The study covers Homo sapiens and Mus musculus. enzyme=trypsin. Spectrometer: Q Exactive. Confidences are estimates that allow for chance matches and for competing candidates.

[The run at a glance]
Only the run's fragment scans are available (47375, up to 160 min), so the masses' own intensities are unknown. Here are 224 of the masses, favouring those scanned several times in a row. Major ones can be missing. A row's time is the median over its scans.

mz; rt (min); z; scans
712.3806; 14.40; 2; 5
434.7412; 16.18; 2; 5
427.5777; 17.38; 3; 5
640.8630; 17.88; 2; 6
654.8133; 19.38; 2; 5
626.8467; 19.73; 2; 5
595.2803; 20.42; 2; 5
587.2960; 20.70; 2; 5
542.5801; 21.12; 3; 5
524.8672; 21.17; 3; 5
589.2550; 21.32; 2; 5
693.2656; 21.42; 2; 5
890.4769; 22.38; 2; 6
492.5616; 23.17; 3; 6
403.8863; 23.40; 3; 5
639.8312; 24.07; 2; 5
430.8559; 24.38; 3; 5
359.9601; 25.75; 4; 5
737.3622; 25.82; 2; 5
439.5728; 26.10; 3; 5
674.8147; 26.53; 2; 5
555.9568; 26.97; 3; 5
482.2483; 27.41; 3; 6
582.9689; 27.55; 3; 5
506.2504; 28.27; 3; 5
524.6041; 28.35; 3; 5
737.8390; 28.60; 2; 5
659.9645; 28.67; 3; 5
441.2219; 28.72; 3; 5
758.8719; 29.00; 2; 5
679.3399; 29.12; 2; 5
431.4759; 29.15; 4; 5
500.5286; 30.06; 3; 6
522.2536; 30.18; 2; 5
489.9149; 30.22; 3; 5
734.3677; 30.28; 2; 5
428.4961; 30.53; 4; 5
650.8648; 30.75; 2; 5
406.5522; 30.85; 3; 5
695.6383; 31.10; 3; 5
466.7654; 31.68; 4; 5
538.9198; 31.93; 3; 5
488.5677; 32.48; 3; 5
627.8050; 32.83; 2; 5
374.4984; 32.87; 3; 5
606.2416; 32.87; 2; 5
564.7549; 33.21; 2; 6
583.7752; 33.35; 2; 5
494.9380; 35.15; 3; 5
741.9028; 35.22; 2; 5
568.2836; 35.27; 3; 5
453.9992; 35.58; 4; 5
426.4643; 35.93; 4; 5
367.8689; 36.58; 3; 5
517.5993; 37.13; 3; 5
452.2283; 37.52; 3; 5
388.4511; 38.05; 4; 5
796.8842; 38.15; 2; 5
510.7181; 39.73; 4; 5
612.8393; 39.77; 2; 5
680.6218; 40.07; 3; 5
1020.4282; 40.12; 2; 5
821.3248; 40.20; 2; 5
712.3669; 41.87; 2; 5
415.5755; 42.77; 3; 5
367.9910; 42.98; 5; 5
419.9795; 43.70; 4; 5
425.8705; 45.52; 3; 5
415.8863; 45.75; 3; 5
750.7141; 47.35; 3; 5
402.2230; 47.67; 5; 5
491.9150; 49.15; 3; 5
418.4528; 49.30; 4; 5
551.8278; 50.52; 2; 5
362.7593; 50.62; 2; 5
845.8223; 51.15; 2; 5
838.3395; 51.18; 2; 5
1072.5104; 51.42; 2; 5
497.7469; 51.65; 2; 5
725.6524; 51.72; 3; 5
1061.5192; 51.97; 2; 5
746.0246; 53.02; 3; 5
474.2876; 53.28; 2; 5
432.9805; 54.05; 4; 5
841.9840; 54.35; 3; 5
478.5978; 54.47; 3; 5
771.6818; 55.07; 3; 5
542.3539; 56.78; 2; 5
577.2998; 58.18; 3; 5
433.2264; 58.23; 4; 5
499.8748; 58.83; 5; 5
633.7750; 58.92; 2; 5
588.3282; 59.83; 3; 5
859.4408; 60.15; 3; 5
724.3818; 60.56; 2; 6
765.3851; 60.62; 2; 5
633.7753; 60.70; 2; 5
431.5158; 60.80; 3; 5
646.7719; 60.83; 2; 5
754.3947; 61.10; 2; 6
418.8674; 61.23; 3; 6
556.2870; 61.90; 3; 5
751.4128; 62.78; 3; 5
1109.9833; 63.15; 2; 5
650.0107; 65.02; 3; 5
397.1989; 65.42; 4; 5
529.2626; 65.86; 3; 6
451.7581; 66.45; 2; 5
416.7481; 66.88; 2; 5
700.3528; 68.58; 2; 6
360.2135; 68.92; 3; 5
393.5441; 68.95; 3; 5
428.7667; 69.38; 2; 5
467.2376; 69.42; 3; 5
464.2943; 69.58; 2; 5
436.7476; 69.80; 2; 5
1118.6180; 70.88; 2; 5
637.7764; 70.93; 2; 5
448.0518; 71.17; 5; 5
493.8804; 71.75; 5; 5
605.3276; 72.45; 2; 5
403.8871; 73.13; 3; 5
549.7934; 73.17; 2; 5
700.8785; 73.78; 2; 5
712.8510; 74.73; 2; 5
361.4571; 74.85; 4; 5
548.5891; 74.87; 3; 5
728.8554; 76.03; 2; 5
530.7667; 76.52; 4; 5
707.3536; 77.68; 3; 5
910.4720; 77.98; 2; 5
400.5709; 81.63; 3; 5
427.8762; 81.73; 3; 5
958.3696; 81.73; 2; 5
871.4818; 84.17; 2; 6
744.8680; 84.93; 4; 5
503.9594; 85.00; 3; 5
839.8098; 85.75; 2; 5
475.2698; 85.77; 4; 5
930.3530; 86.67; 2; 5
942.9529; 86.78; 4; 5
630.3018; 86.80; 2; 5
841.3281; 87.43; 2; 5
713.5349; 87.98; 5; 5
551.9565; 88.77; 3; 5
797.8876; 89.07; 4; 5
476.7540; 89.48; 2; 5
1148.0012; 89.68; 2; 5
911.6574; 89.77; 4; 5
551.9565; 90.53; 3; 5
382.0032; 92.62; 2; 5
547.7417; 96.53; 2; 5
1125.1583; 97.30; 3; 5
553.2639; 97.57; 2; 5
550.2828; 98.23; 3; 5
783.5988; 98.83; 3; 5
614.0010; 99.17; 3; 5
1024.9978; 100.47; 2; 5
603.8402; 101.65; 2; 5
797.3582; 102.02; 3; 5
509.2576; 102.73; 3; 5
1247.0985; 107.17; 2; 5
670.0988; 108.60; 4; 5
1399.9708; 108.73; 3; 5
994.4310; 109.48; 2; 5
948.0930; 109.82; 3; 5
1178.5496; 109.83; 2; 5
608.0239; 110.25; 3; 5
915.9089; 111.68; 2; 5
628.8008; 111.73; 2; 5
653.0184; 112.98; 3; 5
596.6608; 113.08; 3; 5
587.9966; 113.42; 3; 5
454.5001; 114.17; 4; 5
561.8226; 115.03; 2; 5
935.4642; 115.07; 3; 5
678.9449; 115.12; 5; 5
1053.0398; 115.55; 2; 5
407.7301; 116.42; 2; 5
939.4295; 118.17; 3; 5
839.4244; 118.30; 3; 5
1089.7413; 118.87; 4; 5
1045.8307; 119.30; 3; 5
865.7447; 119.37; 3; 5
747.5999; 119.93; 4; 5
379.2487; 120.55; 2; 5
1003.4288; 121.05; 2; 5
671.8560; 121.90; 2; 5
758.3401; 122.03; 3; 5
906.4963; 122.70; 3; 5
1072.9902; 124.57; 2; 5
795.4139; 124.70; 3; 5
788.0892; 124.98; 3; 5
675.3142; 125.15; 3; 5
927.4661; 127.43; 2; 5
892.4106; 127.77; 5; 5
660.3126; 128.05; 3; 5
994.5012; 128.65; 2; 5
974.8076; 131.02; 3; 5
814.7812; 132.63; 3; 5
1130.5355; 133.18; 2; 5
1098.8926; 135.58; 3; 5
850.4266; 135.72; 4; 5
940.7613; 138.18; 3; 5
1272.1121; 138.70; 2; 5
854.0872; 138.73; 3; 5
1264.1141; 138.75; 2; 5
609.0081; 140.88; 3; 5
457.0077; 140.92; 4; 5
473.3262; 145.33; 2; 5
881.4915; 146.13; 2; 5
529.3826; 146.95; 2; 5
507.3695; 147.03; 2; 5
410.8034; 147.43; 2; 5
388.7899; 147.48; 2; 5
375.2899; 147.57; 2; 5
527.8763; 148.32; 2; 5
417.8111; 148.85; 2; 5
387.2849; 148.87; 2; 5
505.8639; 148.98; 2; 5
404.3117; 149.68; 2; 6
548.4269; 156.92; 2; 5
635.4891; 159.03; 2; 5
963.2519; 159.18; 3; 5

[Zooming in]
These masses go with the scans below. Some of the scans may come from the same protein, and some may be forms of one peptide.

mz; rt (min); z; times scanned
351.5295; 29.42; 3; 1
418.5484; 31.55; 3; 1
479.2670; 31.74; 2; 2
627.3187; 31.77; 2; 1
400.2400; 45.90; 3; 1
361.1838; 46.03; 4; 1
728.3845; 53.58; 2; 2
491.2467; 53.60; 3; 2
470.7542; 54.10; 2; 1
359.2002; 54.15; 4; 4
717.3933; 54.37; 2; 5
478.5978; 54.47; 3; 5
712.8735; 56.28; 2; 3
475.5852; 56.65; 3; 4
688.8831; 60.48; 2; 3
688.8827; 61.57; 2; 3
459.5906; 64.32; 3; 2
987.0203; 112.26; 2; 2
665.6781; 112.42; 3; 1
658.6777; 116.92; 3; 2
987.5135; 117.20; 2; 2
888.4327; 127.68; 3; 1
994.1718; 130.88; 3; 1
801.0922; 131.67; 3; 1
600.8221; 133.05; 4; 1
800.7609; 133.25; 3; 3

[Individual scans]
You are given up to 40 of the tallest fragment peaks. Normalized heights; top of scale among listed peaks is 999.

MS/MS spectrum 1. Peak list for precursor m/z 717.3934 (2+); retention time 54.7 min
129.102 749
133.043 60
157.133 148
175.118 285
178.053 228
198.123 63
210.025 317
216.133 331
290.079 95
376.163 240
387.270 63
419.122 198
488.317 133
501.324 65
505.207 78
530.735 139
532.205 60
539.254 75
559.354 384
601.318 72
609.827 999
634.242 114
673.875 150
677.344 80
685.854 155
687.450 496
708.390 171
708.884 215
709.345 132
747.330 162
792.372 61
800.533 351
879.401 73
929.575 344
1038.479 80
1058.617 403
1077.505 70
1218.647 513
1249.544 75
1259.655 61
Annotated peaks: 175.12 -> y1, 387.27 -> y3, 488.32 -> y4, 559.35 -> y5, 687.45 -> y6, 800.53 -> y7, 929.58 -> y8, 1058.62 -> y9, 1218.65 -> y10, 609.83 -> y10²⁺, 673.88 -> y11²⁺, 216.13 -> b2, 376.16 -> b3, 505.21 -> b4, 634.24 -> b5, 747.33 -> b6, 1259.66 -> b11, 601.32 -> y10-NH3²⁺, 198.12 -> b2-H2O, 708.39 -> prec-H2O²⁺, 708.88 -> prec-NH3²⁺, 290.08 -> C[Carbamidomethyl]E internal, 419.12 -> C[Carbamidomethyl]EE internal, 532.21 -> C[Carbamidomethyl]EEI internal, 133.04 -> imm(C(cam))
Likeliest peptide: SKC[Carbamidomethyl]EEIKATVIR (99%)

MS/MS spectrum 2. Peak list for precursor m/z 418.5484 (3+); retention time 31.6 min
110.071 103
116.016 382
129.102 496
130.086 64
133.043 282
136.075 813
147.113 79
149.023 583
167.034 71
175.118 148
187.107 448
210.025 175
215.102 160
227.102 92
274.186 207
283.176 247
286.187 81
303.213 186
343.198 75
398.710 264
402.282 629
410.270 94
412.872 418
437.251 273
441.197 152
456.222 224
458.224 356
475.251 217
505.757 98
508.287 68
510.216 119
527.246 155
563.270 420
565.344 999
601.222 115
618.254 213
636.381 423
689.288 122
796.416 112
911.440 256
Annotated peaks: 147.11 -> y1, 303.21 -> y2, 402.28 -> y3, 565.34 -> y4, 283.18 -> y4²⁺, 636.38 -> y5, 796.42 -> y6, 398.71 -> y6²⁺, 911.44 -> y7, 456.22 -> y7²⁺, 505.76 -> y8²⁺, 563.27 -> y9²⁺, 343.20 -> b3, 458.22 -> b4, 618.25 -> b5, 689.29 -> b6, 129.10 -> y1-H2O, 130.09 -> y1-NH3, 286.19 -> y2-NH3, 227.10 -> b2-NH3, 441.20 -> b4-NH3, 601.22 -> b5-NH3, 412.87 -> prec-NH3³⁺, 187.11 -> DV-CO internal, 215.10 -> DV internal, 133.04 -> imm(C(cam)), 136.08 -> imm(Y)
Likeliest peptide: KDVDC[Carbamidomethyl]AYVRK (99%)

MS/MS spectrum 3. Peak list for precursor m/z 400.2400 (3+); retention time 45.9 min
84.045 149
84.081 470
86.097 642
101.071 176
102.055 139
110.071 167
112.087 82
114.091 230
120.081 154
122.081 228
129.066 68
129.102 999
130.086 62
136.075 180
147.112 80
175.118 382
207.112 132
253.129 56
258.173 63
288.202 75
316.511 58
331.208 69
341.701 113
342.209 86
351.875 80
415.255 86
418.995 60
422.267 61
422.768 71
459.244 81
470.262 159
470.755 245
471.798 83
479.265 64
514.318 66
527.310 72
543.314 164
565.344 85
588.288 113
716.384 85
Annotated peaks: 175.12 -> y1, 459.24 -> y3, 588.29 -> y4, 716.38 -> y5, 479.27 -> y7²⁺, 543.31 -> y8²⁺, 470.26 -> y7-H2O²⁺, 470.76 -> y7-NH3²⁺, 84.05 -> imm(E-H2O), 84.08 -> imm(K-NH3), 86.10 -> imm(L/I), 101.07 -> imm(Q), 102.06 -> imm(E), 110.07 -> imm(H), 112.09 -> imm(R-NH3), 120.08 -> imm(F)
Likeliest peptide: LKQIKEFHR (99%)
Protein: Splicing factor 3A subunit 3 (SF3A3, Q12874, Homo sapiens)

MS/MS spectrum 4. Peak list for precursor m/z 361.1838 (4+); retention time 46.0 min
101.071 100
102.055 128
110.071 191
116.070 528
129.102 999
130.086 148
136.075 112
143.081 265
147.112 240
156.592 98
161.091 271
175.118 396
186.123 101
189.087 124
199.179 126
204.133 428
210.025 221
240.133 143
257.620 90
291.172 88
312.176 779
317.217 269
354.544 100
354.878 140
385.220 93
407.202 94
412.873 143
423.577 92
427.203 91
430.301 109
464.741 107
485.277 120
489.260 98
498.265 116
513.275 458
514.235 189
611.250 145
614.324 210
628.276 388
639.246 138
Annotated peaks: 175.12 -> y1, 312.18 -> y2, 156.59 -> y2²⁺, 427.20 -> y3, 514.24 -> y4, 257.62 -> y4²⁺, 628.28 -> y5, 189.09 -> b2, 464.74 -> b8²⁺, 611.25 -> y5-NH3, 161.09 -> a2, 385.22 -> LRD internal, 513.28 -> LRDQ internal, 101.07 -> imm(Q), 110.07 -> imm(H)
Likeliest peptide: STLRDQINSDHR (99%)
Protein: Splicing factor 3A subunit 3 (SF3A3, Q12874, Homo sapiens)

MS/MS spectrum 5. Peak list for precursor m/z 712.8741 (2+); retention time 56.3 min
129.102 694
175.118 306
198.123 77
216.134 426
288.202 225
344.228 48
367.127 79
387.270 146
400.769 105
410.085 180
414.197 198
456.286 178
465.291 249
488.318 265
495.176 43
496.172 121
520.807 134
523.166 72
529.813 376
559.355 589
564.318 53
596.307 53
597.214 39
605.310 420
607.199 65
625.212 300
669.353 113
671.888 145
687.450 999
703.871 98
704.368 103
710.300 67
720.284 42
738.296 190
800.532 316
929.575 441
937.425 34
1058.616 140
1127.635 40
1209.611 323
Relative to scan 1, the neutral mass is about 9.04 Da lighter. Recurring here: that scan's y1, y3, y4, y5, y6, y7, y8 and y9. Moved by the same mass: that scan's b3 to 367.13, b4 to 496.17, b5 to 625.21, b6 to 738.30, y10 to 1209.61.
Annotated peaks: 175.12 -> y1, 288.20 -> y2, 387.27 -> y3, 488.32 -> y4, 559.36 -> y5, 687.45 -> y6, 344.23 -> y6²⁺, 800.53 -> y7, 400.77 -> y7²⁺, 929.58 -> y8, 465.29 -> y8²⁺, 1058.62 -> y9, 529.81 -> y9²⁺, 1209.61 -> y10, 605.31 -> y10²⁺, 669.35 -> y11²⁺, 216.13 -> b2, 367.13 -> b3, 496.17 -> b4, 625.21 -> b5, 738.30 -> b6, 937.43 -> b8, 456.29 -> y8-H2O²⁺, 520.81 -> y9-H2O²⁺, 596.31 -> y10-H2O²⁺, 198.12 -> b2-H2O, 607.20 -> b5-H2O, 720.28 -> b6-H2O, 597.21 -> a5, 710.30 -> a6, 703.87 -> prec-H2O²⁺, 410.09 -> C[Trioxidation]EE internal, 523.17 -> C[Trioxidation]EEI internal, 704.37 -> prec-H2O²⁺ M+1
Likeliest peptide: SKC[Trioxidation]EEIKATVIR (90%)

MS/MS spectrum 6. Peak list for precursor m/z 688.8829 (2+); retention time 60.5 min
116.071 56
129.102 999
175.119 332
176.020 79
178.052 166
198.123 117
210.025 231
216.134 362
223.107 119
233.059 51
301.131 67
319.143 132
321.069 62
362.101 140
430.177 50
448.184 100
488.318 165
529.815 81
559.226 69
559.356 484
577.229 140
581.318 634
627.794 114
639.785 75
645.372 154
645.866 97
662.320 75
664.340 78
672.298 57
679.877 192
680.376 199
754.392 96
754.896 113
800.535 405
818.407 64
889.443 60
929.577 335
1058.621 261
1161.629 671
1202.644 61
Against scan 1, this peptide measures about 57.02 Da lighter. The peaks in common include scan 1's b2, y1, y4, y5, y7, y8 and y9. Moved by the same mass: scan 1's b3 to 319.14, b4 to 448.18, b5 to 577.23, b11 to 1202.64, y10 to 1161.63.
Annotated peaks: 175.12 -> y1, 488.32 -> y4, 559.36 -> y5, 800.54 -> y7, 929.58 -> y8, 1058.62 -> y9, 529.82 -> y9²⁺, 1161.63 -> y10, 581.32 -> y10²⁺, 645.37 -> y11²⁺, 216.13 -> b2, 319.14 -> b3, 448.18 -> b4, 577.23 -> b5, 818.41 -> b7, 889.44 -> b8, 1202.64 -> b11, 198.12 -> b2-H2O, 301.13 -> b3-H2O, 430.18 -> b4-H2O, 672.30 -> b6-H2O, 679.88 -> prec-H2O²⁺, 233.06 -> CE internal, 362.10 -> CEE internal, 680.38 -> prec-H2O²⁺ M+1
Likeliest peptide: SKCEEIKATVIR (99%)

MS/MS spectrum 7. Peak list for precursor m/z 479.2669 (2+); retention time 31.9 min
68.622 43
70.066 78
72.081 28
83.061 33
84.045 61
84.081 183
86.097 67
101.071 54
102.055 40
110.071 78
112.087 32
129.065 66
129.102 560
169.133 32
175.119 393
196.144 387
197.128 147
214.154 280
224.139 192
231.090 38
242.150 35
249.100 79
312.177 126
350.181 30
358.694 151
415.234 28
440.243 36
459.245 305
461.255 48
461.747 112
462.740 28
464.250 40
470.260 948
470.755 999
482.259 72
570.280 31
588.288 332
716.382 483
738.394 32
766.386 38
Against scan 3, this peptide measures about 241.18 Da lighter. The peaks in common include that scan's y1, y3, y4 and y5.
Annotated peaks: 175.12 -> y1, 312.18 -> y2, 459.25 -> y3, 588.29 -> y4, 716.38 -> y5, 358.69 -> y5²⁺, 415.23 -> y6²⁺, 242.15 -> b2, 570.28 -> y4-H2O, 350.18 -> y5-NH3²⁺, 224.14 -> b2-H2O, 482.26 -> b4-NH3, 766.39 -> b6-NH3, 101.07 -> a1, 214.15 -> a2, 470.26 -> prec-H2O²⁺, 470.76 -> prec-NH3²⁺, 84.05 -> imm(E-H2O), 84.08 -> imm(K-NH3), 86.10 -> imm(L/I), 102.06 -> imm(E), 110.07 -> imm(H), 112.09 -> imm(R-NH3)
Likeliest peptide: QIKEFHR (99%)
Protein: Splicing factor 3A subunit 3 (SF3A3, Q12874, Homo sapiens)

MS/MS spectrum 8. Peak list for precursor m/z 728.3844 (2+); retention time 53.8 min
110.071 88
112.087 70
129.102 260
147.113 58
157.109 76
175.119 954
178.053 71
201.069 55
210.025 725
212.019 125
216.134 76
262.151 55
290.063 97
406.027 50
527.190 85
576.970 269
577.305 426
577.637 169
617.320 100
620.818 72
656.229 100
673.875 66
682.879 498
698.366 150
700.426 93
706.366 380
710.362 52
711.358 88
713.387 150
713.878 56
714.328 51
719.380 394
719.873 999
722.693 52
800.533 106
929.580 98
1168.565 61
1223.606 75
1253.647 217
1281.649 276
Annotated peaks: 175.12 -> y1, 800.53 -> y7, 929.58 -> y8, 620.82 -> y10²⁺, 216.13 -> b2, 527.19 -> b4, 656.23 -> b5, 1168.57 -> b10, 1281.65 -> b11, 157.11 -> y1-H2O, 1223.61 -> y10-NH3, 1253.65 -> a11, 719.38 -> prec-H2O²⁺, 719.87 -> prec-NH3²⁺, 112.09 -> imm(R-NH3)
Likeliest peptide: SKC[Carbamidomethyl]EEIKATVIR plus a sodium ion in place of a proton (+21.982 Da), site not determined (40%) / other (60%)

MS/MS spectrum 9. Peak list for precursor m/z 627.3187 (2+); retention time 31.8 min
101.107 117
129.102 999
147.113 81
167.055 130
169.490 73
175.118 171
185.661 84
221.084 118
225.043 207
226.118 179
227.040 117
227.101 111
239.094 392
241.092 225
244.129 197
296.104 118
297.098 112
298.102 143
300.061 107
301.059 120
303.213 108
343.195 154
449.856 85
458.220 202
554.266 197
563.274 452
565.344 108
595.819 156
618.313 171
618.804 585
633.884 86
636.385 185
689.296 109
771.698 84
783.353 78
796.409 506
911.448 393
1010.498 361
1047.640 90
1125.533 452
Same neutral mass as scan 2, at another charge and at about the same time. Recurring here: scan 2's b6, y1, y2, y4, y5, y6, y7 and y9²⁺.
Annotated peaks: 147.11 -> y1, 303.21 -> y2, 565.34 -> y4, 636.39 -> y5, 796.41 -> y6, 911.45 -> y7, 1010.50 -> y8, 1125.53 -> y9, 563.27 -> y9²⁺, 244.13 -> b2, 343.20 -> b3, 458.22 -> b4, 689.30 -> b6, 554.27 -> b9²⁺, 129.10 -> y1-H2O, 226.12 -> b2-H2O, 227.10 -> b2-NH3, 101.11 -> a1, 618.31 -> prec-H2O²⁺, 618.80 -> prec-NH3²⁺
Likeliest peptide: KDVDC[Carbamidomethyl]AYVRK (99%)

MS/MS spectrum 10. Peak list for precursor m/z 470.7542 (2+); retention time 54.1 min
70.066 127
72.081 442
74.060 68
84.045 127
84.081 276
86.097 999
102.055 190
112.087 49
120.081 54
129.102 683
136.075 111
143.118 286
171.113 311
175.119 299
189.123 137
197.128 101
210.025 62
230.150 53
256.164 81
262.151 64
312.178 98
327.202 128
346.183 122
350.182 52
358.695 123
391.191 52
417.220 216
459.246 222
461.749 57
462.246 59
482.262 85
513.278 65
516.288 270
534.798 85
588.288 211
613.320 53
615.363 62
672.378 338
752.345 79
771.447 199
Compared with scan 7, the neutral mass is about 17.03 Da lighter. The peaks in common include that scan's y1, y2, y3, y4 and y5²⁺.
Annotated peaks: 175.12 -> y1, 312.18 -> y2, 459.25 -> y3, 588.29 -> y4, 358.70 -> y5²⁺, 482.26 -> b4, 350.18 -> y5-NH3²⁺, 84.05 -> a1, 197.13 -> a2, 461.75 -> prec-H2O²⁺, 84.08 -> imm(K-NH3), 86.10 -> imm(L/I), 102.06 -> imm(E), 112.09 -> imm(R-NH3), 120.08 -> imm(F)
Likeliest peptide: [Gln->pyro-Glu]-QIKEFHR (99%)
Protein: Splicing factor 3A subunit 3 (SF3A3, Q12874, Homo sapiens)
Looks chimeric with: AVVGVVAGGGR/2 at m/z 471.28, with 171.11 -> b2, 327.20 -> b4, 346.18 -> y4, 417.22 -> y5, 516.29 -> y6, 672.38 -> y8, 771.45 -> y9

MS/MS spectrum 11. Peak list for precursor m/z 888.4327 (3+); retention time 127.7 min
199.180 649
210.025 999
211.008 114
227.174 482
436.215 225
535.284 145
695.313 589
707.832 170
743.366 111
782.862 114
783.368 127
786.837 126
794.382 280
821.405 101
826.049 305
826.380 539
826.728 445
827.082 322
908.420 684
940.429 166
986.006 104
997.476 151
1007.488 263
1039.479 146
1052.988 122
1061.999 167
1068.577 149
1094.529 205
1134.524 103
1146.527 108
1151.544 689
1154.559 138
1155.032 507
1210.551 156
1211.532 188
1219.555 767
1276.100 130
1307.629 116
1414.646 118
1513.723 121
Annotated peaks: 436.22 -> y4, 535.28 -> y5, 695.31 -> y6, 794.38 -> y7, 908.42 -> y8, 1007.49 -> y9, 227.17 -> b2, 1068.58 -> b9, 1414.65 -> b12, 707.83 -> b12²⁺, 199.18 -> a2
Likeliest peptide: LLEGEEQRLC[Carbamidomethyl]EGIGAVNVC[Carbamidomethyl]VSSSR picked at isotope +1 (75%) / other (25%)
Protein: Keratin, type II cuticular Hb1 (KRT81, Q14533, Homo sapiens) (or a close relative), a common contaminant, if the peptide is right

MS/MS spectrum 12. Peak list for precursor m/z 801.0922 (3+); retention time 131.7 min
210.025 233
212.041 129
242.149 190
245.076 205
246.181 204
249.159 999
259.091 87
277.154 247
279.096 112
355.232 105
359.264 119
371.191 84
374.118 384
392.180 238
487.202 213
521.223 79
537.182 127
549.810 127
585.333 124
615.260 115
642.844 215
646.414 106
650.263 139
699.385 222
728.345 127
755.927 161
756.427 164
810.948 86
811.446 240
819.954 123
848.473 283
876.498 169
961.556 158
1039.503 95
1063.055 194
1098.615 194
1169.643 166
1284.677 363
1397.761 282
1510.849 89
Annotated peaks: 246.18 -> y2, 359.26 -> y3, 646.41 -> y6, 848.47 -> y8, 961.56 -> y9, 1098.62 -> y10, 549.81 -> y10²⁺, 1169.64 -> y11, 585.33 -> y11²⁺, 1284.68 -> y12, 642.84 -> y12²⁺, 1397.76 -> y13, 699.39 -> y13²⁺, 1510.85 -> y14, 755.93 -> y14²⁺, 819.95 -> y15²⁺, 876.50 -> y16²⁺, 1063.06 -> y19²⁺, 277.15 -> b2, 392.18 -> b3, 521.22 -> b4, 650.26 -> b5, 810.95 -> y15-H2O²⁺, 811.45 -> y15-NH3²⁺, 249.16 -> a2, 242.15 -> IQ internal, 245.08 -> DE internal, 259.09 -> EE internal, 279.10 -> YD internal, 355.23 -> IQI internal, 371.19 -> EIQ internal, 374.12 -> DEE internal, 487.20 -> DEEI internal, 537.18 -> YDEE internal, 756.43 -> y14²⁺ M+1
Likeliest peptide: LYDEEIQILN[Deamidated]AHISDTSVIVK (99%)

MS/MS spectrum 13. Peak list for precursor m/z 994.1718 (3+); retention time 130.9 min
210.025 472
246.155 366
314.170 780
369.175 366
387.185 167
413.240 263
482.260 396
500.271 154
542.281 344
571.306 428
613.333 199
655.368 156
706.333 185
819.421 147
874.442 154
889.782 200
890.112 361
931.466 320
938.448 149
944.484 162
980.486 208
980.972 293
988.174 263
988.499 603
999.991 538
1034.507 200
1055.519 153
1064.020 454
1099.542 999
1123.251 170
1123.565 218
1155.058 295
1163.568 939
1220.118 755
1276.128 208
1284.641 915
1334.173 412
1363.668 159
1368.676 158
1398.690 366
Annotated peaks: 246.16 -> y2, 706.33 -> y6, 819.42 -> y7, 1034.51 -> y9, 1163.57 -> y10, 1363.67 -> y12, 874.44 -> y15²⁺, 931.47 -> y16²⁺, 999.99 -> y17²⁺, 1064.02 -> y18²⁺, 1099.54 -> y19²⁺, 1220.12 -> y21²⁺, 1284.64 -> y22²⁺, 1334.17 -> y23²⁺, 889.78 -> y23³⁺, 1398.69 -> y24²⁺, 314.17 -> b3, 413.24 -> b4, 542.28 -> b5, 655.37 -> b6, 1055.52 -> y18-NH3²⁺, 1155.06 -> y20-NH3²⁺, 1276.13 -> y22-NH3²⁺, 988.17 -> prec-H2O³⁺, 988.50 -> prec-NH3³⁺, 890.11 -> y23³⁺ M+1
Likeliest peptide: ALEVELQAQHNLRDSLENTLTETEAR (99%)

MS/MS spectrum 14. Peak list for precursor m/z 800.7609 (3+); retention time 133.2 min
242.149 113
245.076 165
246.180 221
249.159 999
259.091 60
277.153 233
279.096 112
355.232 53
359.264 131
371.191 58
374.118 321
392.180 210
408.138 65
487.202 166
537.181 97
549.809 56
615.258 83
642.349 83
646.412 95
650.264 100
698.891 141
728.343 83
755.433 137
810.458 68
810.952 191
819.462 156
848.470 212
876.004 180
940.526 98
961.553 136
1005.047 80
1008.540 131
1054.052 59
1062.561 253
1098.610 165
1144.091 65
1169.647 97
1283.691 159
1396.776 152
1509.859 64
Relative to scan 12, this peptide measures about 0.99 Da lighter. Shared peaks include scan 12's y2, y3, y6, y8, y9, y10, y10²⁺ and y11. Moved by the same mass, divided by the ion's charge: scan 12's y12 to 1283.69, y12²⁺ to 642.35, y13 to 1396.78, y13²⁺ to 698.89, y14 to 1509.86.
Annotated peaks: 246.18 -> y2, 359.26 -> y3, 646.41 -> y6, 848.47 -> y8, 961.55 -> y9, 1098.61 -> y10, 549.81 -> y10²⁺, 1169.65 -> y11, 1283.69 -> y12, 642.35 -> y12²⁺, 1396.78 -> y13, 698.89 -> y13²⁺, 1509.86 -> y14, 755.43 -> y14²⁺, 819.46 -> y15²⁺, 876.00 -> y16²⁺, 940.53 -> y17²⁺, 1005.05 -> y18²⁺, 1062.56 -> y19²⁺, 1144.09 -> y20²⁺, 277.15 -> b2, 392.18 -> b3, 650.26 -> b5, 810.46 -> y15-H2O²⁺, 810.95 -> y15-NH3²⁺, 1054.05 -> y19-NH3²⁺, 249.16 -> a2, 242.15 -> IQ internal, 245.08 -> DE internal, 259.09 -> EE internal, 279.10 -> YD internal, 355.23 -> IQI internal, 371.19 -> EIQ internal, 374.12 -> DEE internal, 408.14 -> YDE internal, 487.20 -> DEEI internal, 537.18 -> YDEE internal
Likeliest peptide: LYDEEIQILNAHISDTSVIVK (99%)

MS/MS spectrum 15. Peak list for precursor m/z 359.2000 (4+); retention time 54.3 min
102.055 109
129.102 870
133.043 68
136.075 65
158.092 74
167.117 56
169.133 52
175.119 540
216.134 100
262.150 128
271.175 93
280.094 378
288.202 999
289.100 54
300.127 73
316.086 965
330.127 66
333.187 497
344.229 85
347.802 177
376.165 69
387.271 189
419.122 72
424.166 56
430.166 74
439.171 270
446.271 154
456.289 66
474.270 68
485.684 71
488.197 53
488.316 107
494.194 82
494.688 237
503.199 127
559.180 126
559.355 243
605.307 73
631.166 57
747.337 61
The same neutral mass as scan 1, in a different charge state and at about the same time. The peaks in common include scan 1's b2, b3, b6, y1, y3, y4 and y5.
Annotated peaks: 175.12 -> y1, 288.20 -> y2, 387.27 -> y3, 488.32 -> y4, 559.36 -> y5, 344.23 -> y6²⁺, 216.13 -> b2, 376.17 -> b3, 747.34 -> b6, 158.09 -> y1-NH3, 271.18 -> y2-NH3, 456.29 -> y8-H2O²⁺, 419.12 -> C[Carbamidomethyl]EE internal, 102.06 -> imm(E), 133.04 -> imm(C(cam))
Likeliest peptide: SKC[Carbamidomethyl]EEIKATVIR (99%)

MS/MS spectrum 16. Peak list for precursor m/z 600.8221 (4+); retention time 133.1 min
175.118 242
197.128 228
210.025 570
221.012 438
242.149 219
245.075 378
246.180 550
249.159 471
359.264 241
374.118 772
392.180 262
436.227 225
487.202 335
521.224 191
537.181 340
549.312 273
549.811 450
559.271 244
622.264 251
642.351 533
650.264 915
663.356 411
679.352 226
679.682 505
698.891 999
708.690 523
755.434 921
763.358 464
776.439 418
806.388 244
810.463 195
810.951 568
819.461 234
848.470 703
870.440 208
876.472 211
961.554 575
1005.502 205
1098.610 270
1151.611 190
The same neutral mass as scan 14, in a different charge state and at about the same time. The peaks in common include scan 14's y8, y9, y10, y10²⁺, y12²⁺, y13²⁺, y14²⁺ and y15²⁺.
Annotated peaks: 246.18 -> y2, 359.26 -> y3, 848.47 -> y8, 961.55 -> y9, 1098.61 -> y10, 549.81 -> y10²⁺, 642.35 -> y12²⁺, 698.89 -> y13²⁺, 755.43 -> y14²⁺, 819.46 -> y15²⁺, 392.18 -> b3, 521.22 -> b4, 650.26 -> b5, 810.46 -> y15-H2O²⁺, 810.95 -> y15-NH3²⁺, 249.16 -> a2, 242.15 -> IQ internal, 245.08 -> DE internal, 374.12 -> DEE internal, 436.23 -> LNAH internal, 487.20 -> DEEI internal, 537.18 -> YDEE internal
Likeliest peptide: LYDEEIQILNAHISDTSVIVK (99%)

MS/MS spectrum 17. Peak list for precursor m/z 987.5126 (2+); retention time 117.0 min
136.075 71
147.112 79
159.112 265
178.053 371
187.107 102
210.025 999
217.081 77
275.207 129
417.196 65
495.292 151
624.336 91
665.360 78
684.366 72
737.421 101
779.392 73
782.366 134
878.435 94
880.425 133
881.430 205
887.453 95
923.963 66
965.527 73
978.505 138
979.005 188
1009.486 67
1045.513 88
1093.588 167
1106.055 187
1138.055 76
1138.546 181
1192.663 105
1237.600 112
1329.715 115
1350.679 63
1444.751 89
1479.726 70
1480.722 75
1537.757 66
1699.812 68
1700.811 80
Annotated peaks: 147.11 -> y1, 275.21 -> y2, 495.29 -> y4, 624.34 -> y5, 737.42 -> y6, 965.53 -> y8, 1093.59 -> y9, 1192.66 -> y10, 1329.72 -> y11, 665.36 -> y11²⁺, 1444.75 -> y12, 887.45 -> y15²⁺, 417.20 -> b4, 782.37 -> b7, 881.43 -> b8, 1009.49 -> b9, 1138.55 -> b10, 1237.60 -> b11, 1350.68 -> b12, 1479.73 -> b13, 1699.81 -> b15, 978.51 -> prec-H2O²⁺, 979.01 -> prec-NH3²⁺, 217.08 -> SE internal, 136.08 -> imm(Y), 1480.72 -> b13 M+1, 1700.81 -> b15 M+1
Likeliest peptide: LSSELN[Deamidated]HVQEVLEGYKK (99%)

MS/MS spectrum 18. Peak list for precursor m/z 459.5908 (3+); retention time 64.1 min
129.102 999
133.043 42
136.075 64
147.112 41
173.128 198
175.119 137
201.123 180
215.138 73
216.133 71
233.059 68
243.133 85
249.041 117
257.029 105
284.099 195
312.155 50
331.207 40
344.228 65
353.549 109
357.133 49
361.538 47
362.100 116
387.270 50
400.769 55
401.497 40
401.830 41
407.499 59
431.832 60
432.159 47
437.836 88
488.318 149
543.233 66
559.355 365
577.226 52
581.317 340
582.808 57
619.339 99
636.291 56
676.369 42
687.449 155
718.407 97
Same neutral mass as scan 6, in a different charge state, but 4 min later. The peaks in common include scan 6's b2, b5, y1, y4, y5 and y10²⁺.
Annotated peaks: 175.12 -> y1, 387.27 -> y3, 488.32 -> y4, 559.36 -> y5, 687.45 -> y6, 344.23 -> y6²⁺, 400.77 -> y7²⁺, 581.32 -> y10²⁺, 216.13 -> b2, 577.23 -> b5, 362.10 -> CEE internal
Likeliest peptide: SKCEEIKATVIR (99%)

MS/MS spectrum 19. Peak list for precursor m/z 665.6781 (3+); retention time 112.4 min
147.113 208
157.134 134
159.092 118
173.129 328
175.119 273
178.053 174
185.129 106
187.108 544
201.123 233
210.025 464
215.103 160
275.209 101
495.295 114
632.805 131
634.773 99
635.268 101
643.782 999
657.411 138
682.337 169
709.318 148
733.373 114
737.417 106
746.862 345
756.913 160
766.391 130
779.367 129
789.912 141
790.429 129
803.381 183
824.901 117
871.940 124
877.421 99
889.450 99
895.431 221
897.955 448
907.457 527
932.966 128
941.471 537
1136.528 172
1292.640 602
Annotated peaks: nothing assigned
Likeliest peptide: none found

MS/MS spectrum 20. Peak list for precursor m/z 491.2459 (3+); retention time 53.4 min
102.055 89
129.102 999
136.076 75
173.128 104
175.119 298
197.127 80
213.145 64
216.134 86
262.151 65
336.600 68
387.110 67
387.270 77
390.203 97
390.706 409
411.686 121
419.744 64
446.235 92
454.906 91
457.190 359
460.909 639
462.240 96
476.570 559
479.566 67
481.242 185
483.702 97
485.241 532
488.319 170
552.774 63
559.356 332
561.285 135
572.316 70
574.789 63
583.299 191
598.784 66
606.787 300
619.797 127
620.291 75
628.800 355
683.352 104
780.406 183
Against scan 1, this peptide measures about 37.94 Da heavier. The peaks in common include scan 1's b2, y1, y3, y4 and y5. Shifted by that mass, divided by the ion's charge: that scan's y10²⁺ to 628.80.
Annotated peaks: 175.12 -> y1, 387.27 -> y3, 488.32 -> y4, 559.36 -> y5, 628.80 -> y10²⁺, 216.13 -> b2, 336.60 -> b5²⁺, 457.19 -> b7²⁺, 619.80 -> y10-H2O²⁺, 620.29 -> y10-NH3²⁺, 483.70 -> b8-H2O²⁺, 485.24 -> prec-H2O³⁺, 102.06 -> imm(E)
Likeliest peptide: SKC[Carbamidomethyl]EEIKATVIR and a calcium ion in place of two protons (+37.947 Da), position not fixed by the fragments (90%)

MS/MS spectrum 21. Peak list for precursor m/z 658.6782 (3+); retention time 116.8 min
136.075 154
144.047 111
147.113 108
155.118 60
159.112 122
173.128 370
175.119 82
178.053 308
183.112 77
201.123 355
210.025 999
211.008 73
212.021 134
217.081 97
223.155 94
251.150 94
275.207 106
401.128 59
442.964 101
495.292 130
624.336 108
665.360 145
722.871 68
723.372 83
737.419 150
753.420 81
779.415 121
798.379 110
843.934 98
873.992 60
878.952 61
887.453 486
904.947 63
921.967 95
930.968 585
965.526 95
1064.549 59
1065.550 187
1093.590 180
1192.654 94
The same neutral mass as scan 17, at another charge and at about the same time. Recurring here: scan 17's y4, y5, y6, y8, y9, y10, y11²⁺ and y15²⁺.
Annotated peaks: 147.11 -> y1, 275.21 -> y2, 495.29 -> y4, 624.34 -> y5, 737.42 -> y6, 965.53 -> y8, 1093.59 -> y9, 1192.65 -> y10, 665.36 -> y11²⁺, 722.87 -> y12²⁺, 779.42 -> y13²⁺, 843.93 -> y14²⁺, 887.45 -> y15²⁺, 930.97 -> y16²⁺, 201.12 -> b2, 921.97 -> y16-H2O²⁺, 183.11 -> b2-H2O, 173.13 -> a2, 217.08 -> SE internal, 136.08 -> imm(Y), 723.37 -> y12²⁺ M+1
Likeliest peptide: LSSELN[Deamidated]HVQEVLEGYKK (99%)

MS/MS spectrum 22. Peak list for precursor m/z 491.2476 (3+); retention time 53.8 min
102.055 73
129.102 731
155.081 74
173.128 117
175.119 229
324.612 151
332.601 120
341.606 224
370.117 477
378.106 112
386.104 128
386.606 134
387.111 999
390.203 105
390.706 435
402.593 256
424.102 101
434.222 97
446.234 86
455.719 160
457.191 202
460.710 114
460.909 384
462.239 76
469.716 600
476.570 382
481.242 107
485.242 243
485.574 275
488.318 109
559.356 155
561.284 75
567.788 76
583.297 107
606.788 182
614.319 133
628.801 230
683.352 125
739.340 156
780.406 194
Annotated peaks: 175.12 -> y1, 488.32 -> y4, 559.36 -> y5, 628.80 -> y10²⁺, 457.19 -> b7²⁺, 485.24 -> prec-H2O³⁺, 485.57 -> prec-NH3³⁺, 102.06 -> imm(E)
Likeliest peptide: SKC[Carbamidomethyl]EEIKATVIR + a calcium ion in place of two protons (+37.947 Da) (site open) (40%) / other (60%)

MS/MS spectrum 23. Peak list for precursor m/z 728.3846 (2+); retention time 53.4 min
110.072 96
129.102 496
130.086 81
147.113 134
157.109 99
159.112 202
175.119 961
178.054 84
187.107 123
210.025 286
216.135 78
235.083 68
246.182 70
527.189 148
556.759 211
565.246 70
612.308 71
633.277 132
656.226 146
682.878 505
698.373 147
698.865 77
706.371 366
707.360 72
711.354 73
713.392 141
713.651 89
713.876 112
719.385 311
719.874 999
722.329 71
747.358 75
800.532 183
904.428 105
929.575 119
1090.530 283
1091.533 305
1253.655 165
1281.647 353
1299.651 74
Annotated peaks: 175.12 -> y1, 800.53 -> y7, 929.58 -> y8, 216.14 -> b2, 527.19 -> b4, 656.23 -> b5, 1281.65 -> b11, 157.11 -> y1-H2O, 612.31 -> y10-NH3²⁺, 1253.66 -> a11, 719.39 -> prec-H2O²⁺, 719.87 -> prec-NH3²⁺
Likeliest peptide: SKC[Carbamidomethyl]EEIKATVIR plus a sodium ion in place of a proton (+21.982 Da), site not determined (30%) / other (70%)

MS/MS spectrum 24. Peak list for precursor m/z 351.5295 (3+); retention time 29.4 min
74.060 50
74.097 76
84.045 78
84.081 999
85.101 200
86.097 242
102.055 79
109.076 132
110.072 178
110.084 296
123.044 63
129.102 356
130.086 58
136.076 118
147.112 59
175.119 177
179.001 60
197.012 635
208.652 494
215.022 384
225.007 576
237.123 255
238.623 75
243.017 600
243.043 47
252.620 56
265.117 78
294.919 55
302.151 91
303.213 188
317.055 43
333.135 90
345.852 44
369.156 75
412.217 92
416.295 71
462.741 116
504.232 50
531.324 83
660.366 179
Annotated peaks: 175.12 -> y1, 303.21 -> y2, 416.30 -> y3, 208.65 -> y3²⁺, 531.32 -> y4, 660.37 -> y5, 412.22 -> y6²⁺, 462.74 -> y7²⁺, 345.85 -> prec-NH3³⁺, 74.06 -> imm(T), 84.05 -> imm(E-H2O), 84.08 -> imm(K-NH3), 86.10 -> imm(L/I), 102.06 -> imm(E), 136.08 -> imm(Y)
Likeliest peptide: KTYEDLKR (99%)
Protein: Splicing factor 3A subunit 3 (SF3A3, Q12874, Homo sapiens)

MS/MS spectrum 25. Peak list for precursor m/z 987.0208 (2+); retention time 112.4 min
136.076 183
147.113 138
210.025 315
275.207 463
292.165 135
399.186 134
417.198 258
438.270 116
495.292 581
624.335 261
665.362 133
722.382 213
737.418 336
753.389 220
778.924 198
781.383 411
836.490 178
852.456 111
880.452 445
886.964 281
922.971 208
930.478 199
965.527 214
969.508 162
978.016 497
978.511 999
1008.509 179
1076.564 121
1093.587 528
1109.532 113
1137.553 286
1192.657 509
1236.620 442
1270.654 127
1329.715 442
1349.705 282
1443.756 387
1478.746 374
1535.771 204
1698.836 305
Compared with scan 17, this peptide measures about 0.98 Da lighter. Shared peaks include that scan's y4, y5, y6, y8, y9, y10, y11 and y11²⁺. Moved by the same mass: scan 17's b7 to 781.38, b8 to 880.45, b9 to 1008.51, b10 to 1137.55, b11 to 1236.62.
Annotated peaks: 147.11 -> y1, 275.21 -> y2, 438.27 -> y3, 495.29 -> y4, 624.34 -> y5, 737.42 -> y6, 836.49 -> y7, 965.53 -> y8, 1093.59 -> y9, 1192.66 -> y10, 1329.72 -> y11, 665.36 -> y11²⁺, 1443.76 -> y12, 722.38 -> y12²⁺, 778.92 -> y13²⁺, 886.96 -> y15²⁺, 930.48 -> y16²⁺, 417.20 -> b4, 781.38 -> b7, 880.45 -> b8, 1008.51 -> b9, 1137.55 -> b10, 1236.62 -> b11, 1349.71 -> b12, 1478.75 -> b13, 1535.77 -> b14, 1698.84 -> b15, 1076.56 -> y9-NH3, 399.19 -> b4-H2O, 753.39 -> a7, 852.46 -> a8, 978.02 -> prec-H2O²⁺, 978.51 -> prec-NH3²⁺, 292.17 -> YK internal, 136.08 -> imm(Y)
Likeliest peptide: LSSELNHVQEVLEGYKK (99%)

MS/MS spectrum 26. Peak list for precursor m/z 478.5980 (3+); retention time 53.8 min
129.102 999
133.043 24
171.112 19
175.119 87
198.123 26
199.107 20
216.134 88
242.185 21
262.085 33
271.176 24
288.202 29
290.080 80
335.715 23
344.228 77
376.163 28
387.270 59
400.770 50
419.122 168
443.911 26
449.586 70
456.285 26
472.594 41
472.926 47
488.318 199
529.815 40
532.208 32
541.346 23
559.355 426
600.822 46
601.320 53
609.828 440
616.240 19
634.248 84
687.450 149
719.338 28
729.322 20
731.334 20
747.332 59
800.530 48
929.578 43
The same neutral mass as scan 1, in a different charge state. Recurring here: that scan's y1, y3, y4, y5, y6, y7, y8 and y10²⁺.
Annotated peaks: 175.12 -> y1, 288.20 -> y2, 387.27 -> y3, 488.32 -> y4, 559.36 -> y5, 687.45 -> y6, 344.23 -> y6²⁺, 800.53 -> y7, 400.77 -> y7²⁺, 929.58 -> y8, 529.82 -> y9²⁺, 609.83 -> y10²⁺, 449.59 -> y11³⁺, 216.13 -> b2, 376.16 -> b3, 634.25 -> b5, 747.33 -> b6, 271.18 -> y2-NH3, 541.35 -> y5-H2O, 335.72 -> y6-NH3²⁺, 456.29 -> y8-H2O²⁺, 600.82 -> y10-H2O²⁺, 601.32 -> y10-NH3²⁺, 198.12 -> b2-H2O, 199.11 -> b2-NH3, 616.24 -> b5-H2O, 729.32 -> b6-H2O, 719.34 -> a6, 472.59 -> prec-H2O³⁺, 242.19 -> IK internal, 262.09 -> C[Carbamidomethyl]E-CO internal, 290.08 -> C[Carbamidomethyl]E internal, 419.12 -> C[Carbamidomethyl]EE internal, 532.21 -> C[Carbamidomethyl]EEI internal, 133.04 -> imm(C(cam)), 472.93 -> prec-H2O³⁺ M+1
Likeliest peptide: SKC[Carbamidomethyl]EEIKATVIR (99%)

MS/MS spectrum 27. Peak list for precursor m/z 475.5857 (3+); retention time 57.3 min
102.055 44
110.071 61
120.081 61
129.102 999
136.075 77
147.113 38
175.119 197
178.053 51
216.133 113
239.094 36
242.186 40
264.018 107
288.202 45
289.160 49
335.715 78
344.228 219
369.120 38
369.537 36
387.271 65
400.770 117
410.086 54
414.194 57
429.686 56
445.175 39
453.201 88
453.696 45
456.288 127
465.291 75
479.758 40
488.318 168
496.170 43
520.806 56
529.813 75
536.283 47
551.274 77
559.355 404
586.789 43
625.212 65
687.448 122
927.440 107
The same neutral mass as scan 5, in a different charge state. Shared peaks include scan 5's y3, y4, y5, y6, y6²⁺, y7²⁺, y8²⁺ and y9²⁺.
Annotated peaks: 175.12 -> y1, 288.20 -> y2, 387.27 -> y3, 488.32 -> y4, 559.36 -> y5, 687.45 -> y6, 344.23 -> y6²⁺, 400.77 -> y7²⁺, 465.29 -> y8²⁺, 529.81 -> y9²⁺, 216.13 -> b2, 496.17 -> b4, 625.21 -> b5, 335.72 -> y6-NH3²⁺, 456.29 -> y8-H2O²⁺, 520.81 -> y9-H2O²⁺, 242.19 -> IK internal, 410.09 -> C[Trioxidation]EE internal, 102.06 -> imm(E)
Likeliest peptide: SKC[Trioxidation]EEIKATVIR (90%)

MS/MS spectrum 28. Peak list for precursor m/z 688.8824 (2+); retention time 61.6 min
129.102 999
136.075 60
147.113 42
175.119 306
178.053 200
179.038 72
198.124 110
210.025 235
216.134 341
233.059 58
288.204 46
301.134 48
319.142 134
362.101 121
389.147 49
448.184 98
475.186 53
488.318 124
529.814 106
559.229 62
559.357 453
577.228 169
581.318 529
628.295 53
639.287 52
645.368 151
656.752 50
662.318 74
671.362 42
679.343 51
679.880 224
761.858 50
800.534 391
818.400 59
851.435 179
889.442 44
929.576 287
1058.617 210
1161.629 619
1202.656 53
Same neutral mass as scan 18, in a different charge state, but 3 min earlier. The peaks in common include scan 18's b2, b5, y1, y4, y5 and y10²⁺.
Annotated peaks: 175.12 -> y1, 288.20 -> y2, 488.32 -> y4, 559.36 -> y5, 800.53 -> y7, 929.58 -> y8, 1058.62 -> y9, 529.81 -> y9²⁺, 1161.63 -> y10, 581.32 -> y10²⁺, 645.37 -> y11²⁺, 216.13 -> b2, 319.14 -> b3, 448.18 -> b4, 577.23 -> b5, 818.40 -> b7, 889.44 -> b8, 1202.66 -> b11, 198.12 -> b2-H2O, 301.13 -> b3-H2O, 679.88 -> prec-H2O²⁺, 233.06 -> CE internal, 362.10 -> CEE internal, 475.19 -> CEEI internal
Likeliest peptide: SKCEEIKATVIR (99%)

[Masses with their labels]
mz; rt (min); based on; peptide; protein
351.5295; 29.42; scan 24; KTYEDLKR; SF3A3
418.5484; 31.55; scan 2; KDVDC[Carbamidomethyl]AYVRK; -
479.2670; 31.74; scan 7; QIKEFHR; SF3A3
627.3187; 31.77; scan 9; KDVDC[Carbamidomethyl]AYVRK; -
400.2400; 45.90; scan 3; LKQIKEFHR; SF3A3
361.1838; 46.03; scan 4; STLRDQINSDHR; SF3A3
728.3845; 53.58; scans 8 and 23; SKC[Carbamidomethyl]EEIKATVIR, carrying a sodium ion in place of a proton (+21.982 Da) at an undetermined site (only a guess); -
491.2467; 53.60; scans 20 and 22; SKC[Carbamidomethyl]EEIKATVIR with a calcium ion in place of two protons (+37.947 Da); the site is not settled; -
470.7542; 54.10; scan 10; [Gln->pyro-Glu]-QIKEFHR; SF3A3
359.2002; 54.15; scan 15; SKC[Carbamidomethyl]EEIKATVIR; -
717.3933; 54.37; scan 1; SKC[Carbamidomethyl]EEIKATVIR; -
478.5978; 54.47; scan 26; SKC[Carbamidomethyl]EEIKATVIR; -
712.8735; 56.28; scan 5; SKC[Trioxidation]EEIKATVIR; -
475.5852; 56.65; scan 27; SKC[Trioxidation]EEIKATVIR; -
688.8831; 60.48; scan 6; SKCEEIKATVIR; -
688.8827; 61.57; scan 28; SKCEEIKATVIR; -
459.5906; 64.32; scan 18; SKCEEIKATVIR; -
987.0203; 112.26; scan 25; LSSELNHVQEVLEGYKK; -
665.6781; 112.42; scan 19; unlabelled; -
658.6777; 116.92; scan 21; LSSELN[Deamidated]HVQEVLEGYKK; -
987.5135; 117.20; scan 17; LSSELN[Deamidated]HVQEVLEGYKK; -
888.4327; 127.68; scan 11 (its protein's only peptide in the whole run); LLEGEEQRLC[Carbamidomethyl]EGIGAVNVC[Carbamidomethyl]VSSSR picked at isotope +1 (uncertain); KRT81 of Homo sapiens (or a close relative), a contaminant, if the peptide is right (rests on one peptide)
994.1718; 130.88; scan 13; ALEVELQAQHNLRDSLENTLTETEAR; -
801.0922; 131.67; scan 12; LYDEEIQILN[Deamidated]AHISDTSVIVK; -
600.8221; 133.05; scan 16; LYDEEIQILNAHISDTSVIVK; -
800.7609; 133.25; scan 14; LYDEEIQILNAHISDTSVIVK; -

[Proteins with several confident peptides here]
- Scans 3, 4, 7, 10 and 24: 4 peptides of Splicing factor 3A subunit 3 (SF3A3, Q12874, Homo sapiens). These scans cover residues 31-42, 88-96 and 490-497 of its 501 residues.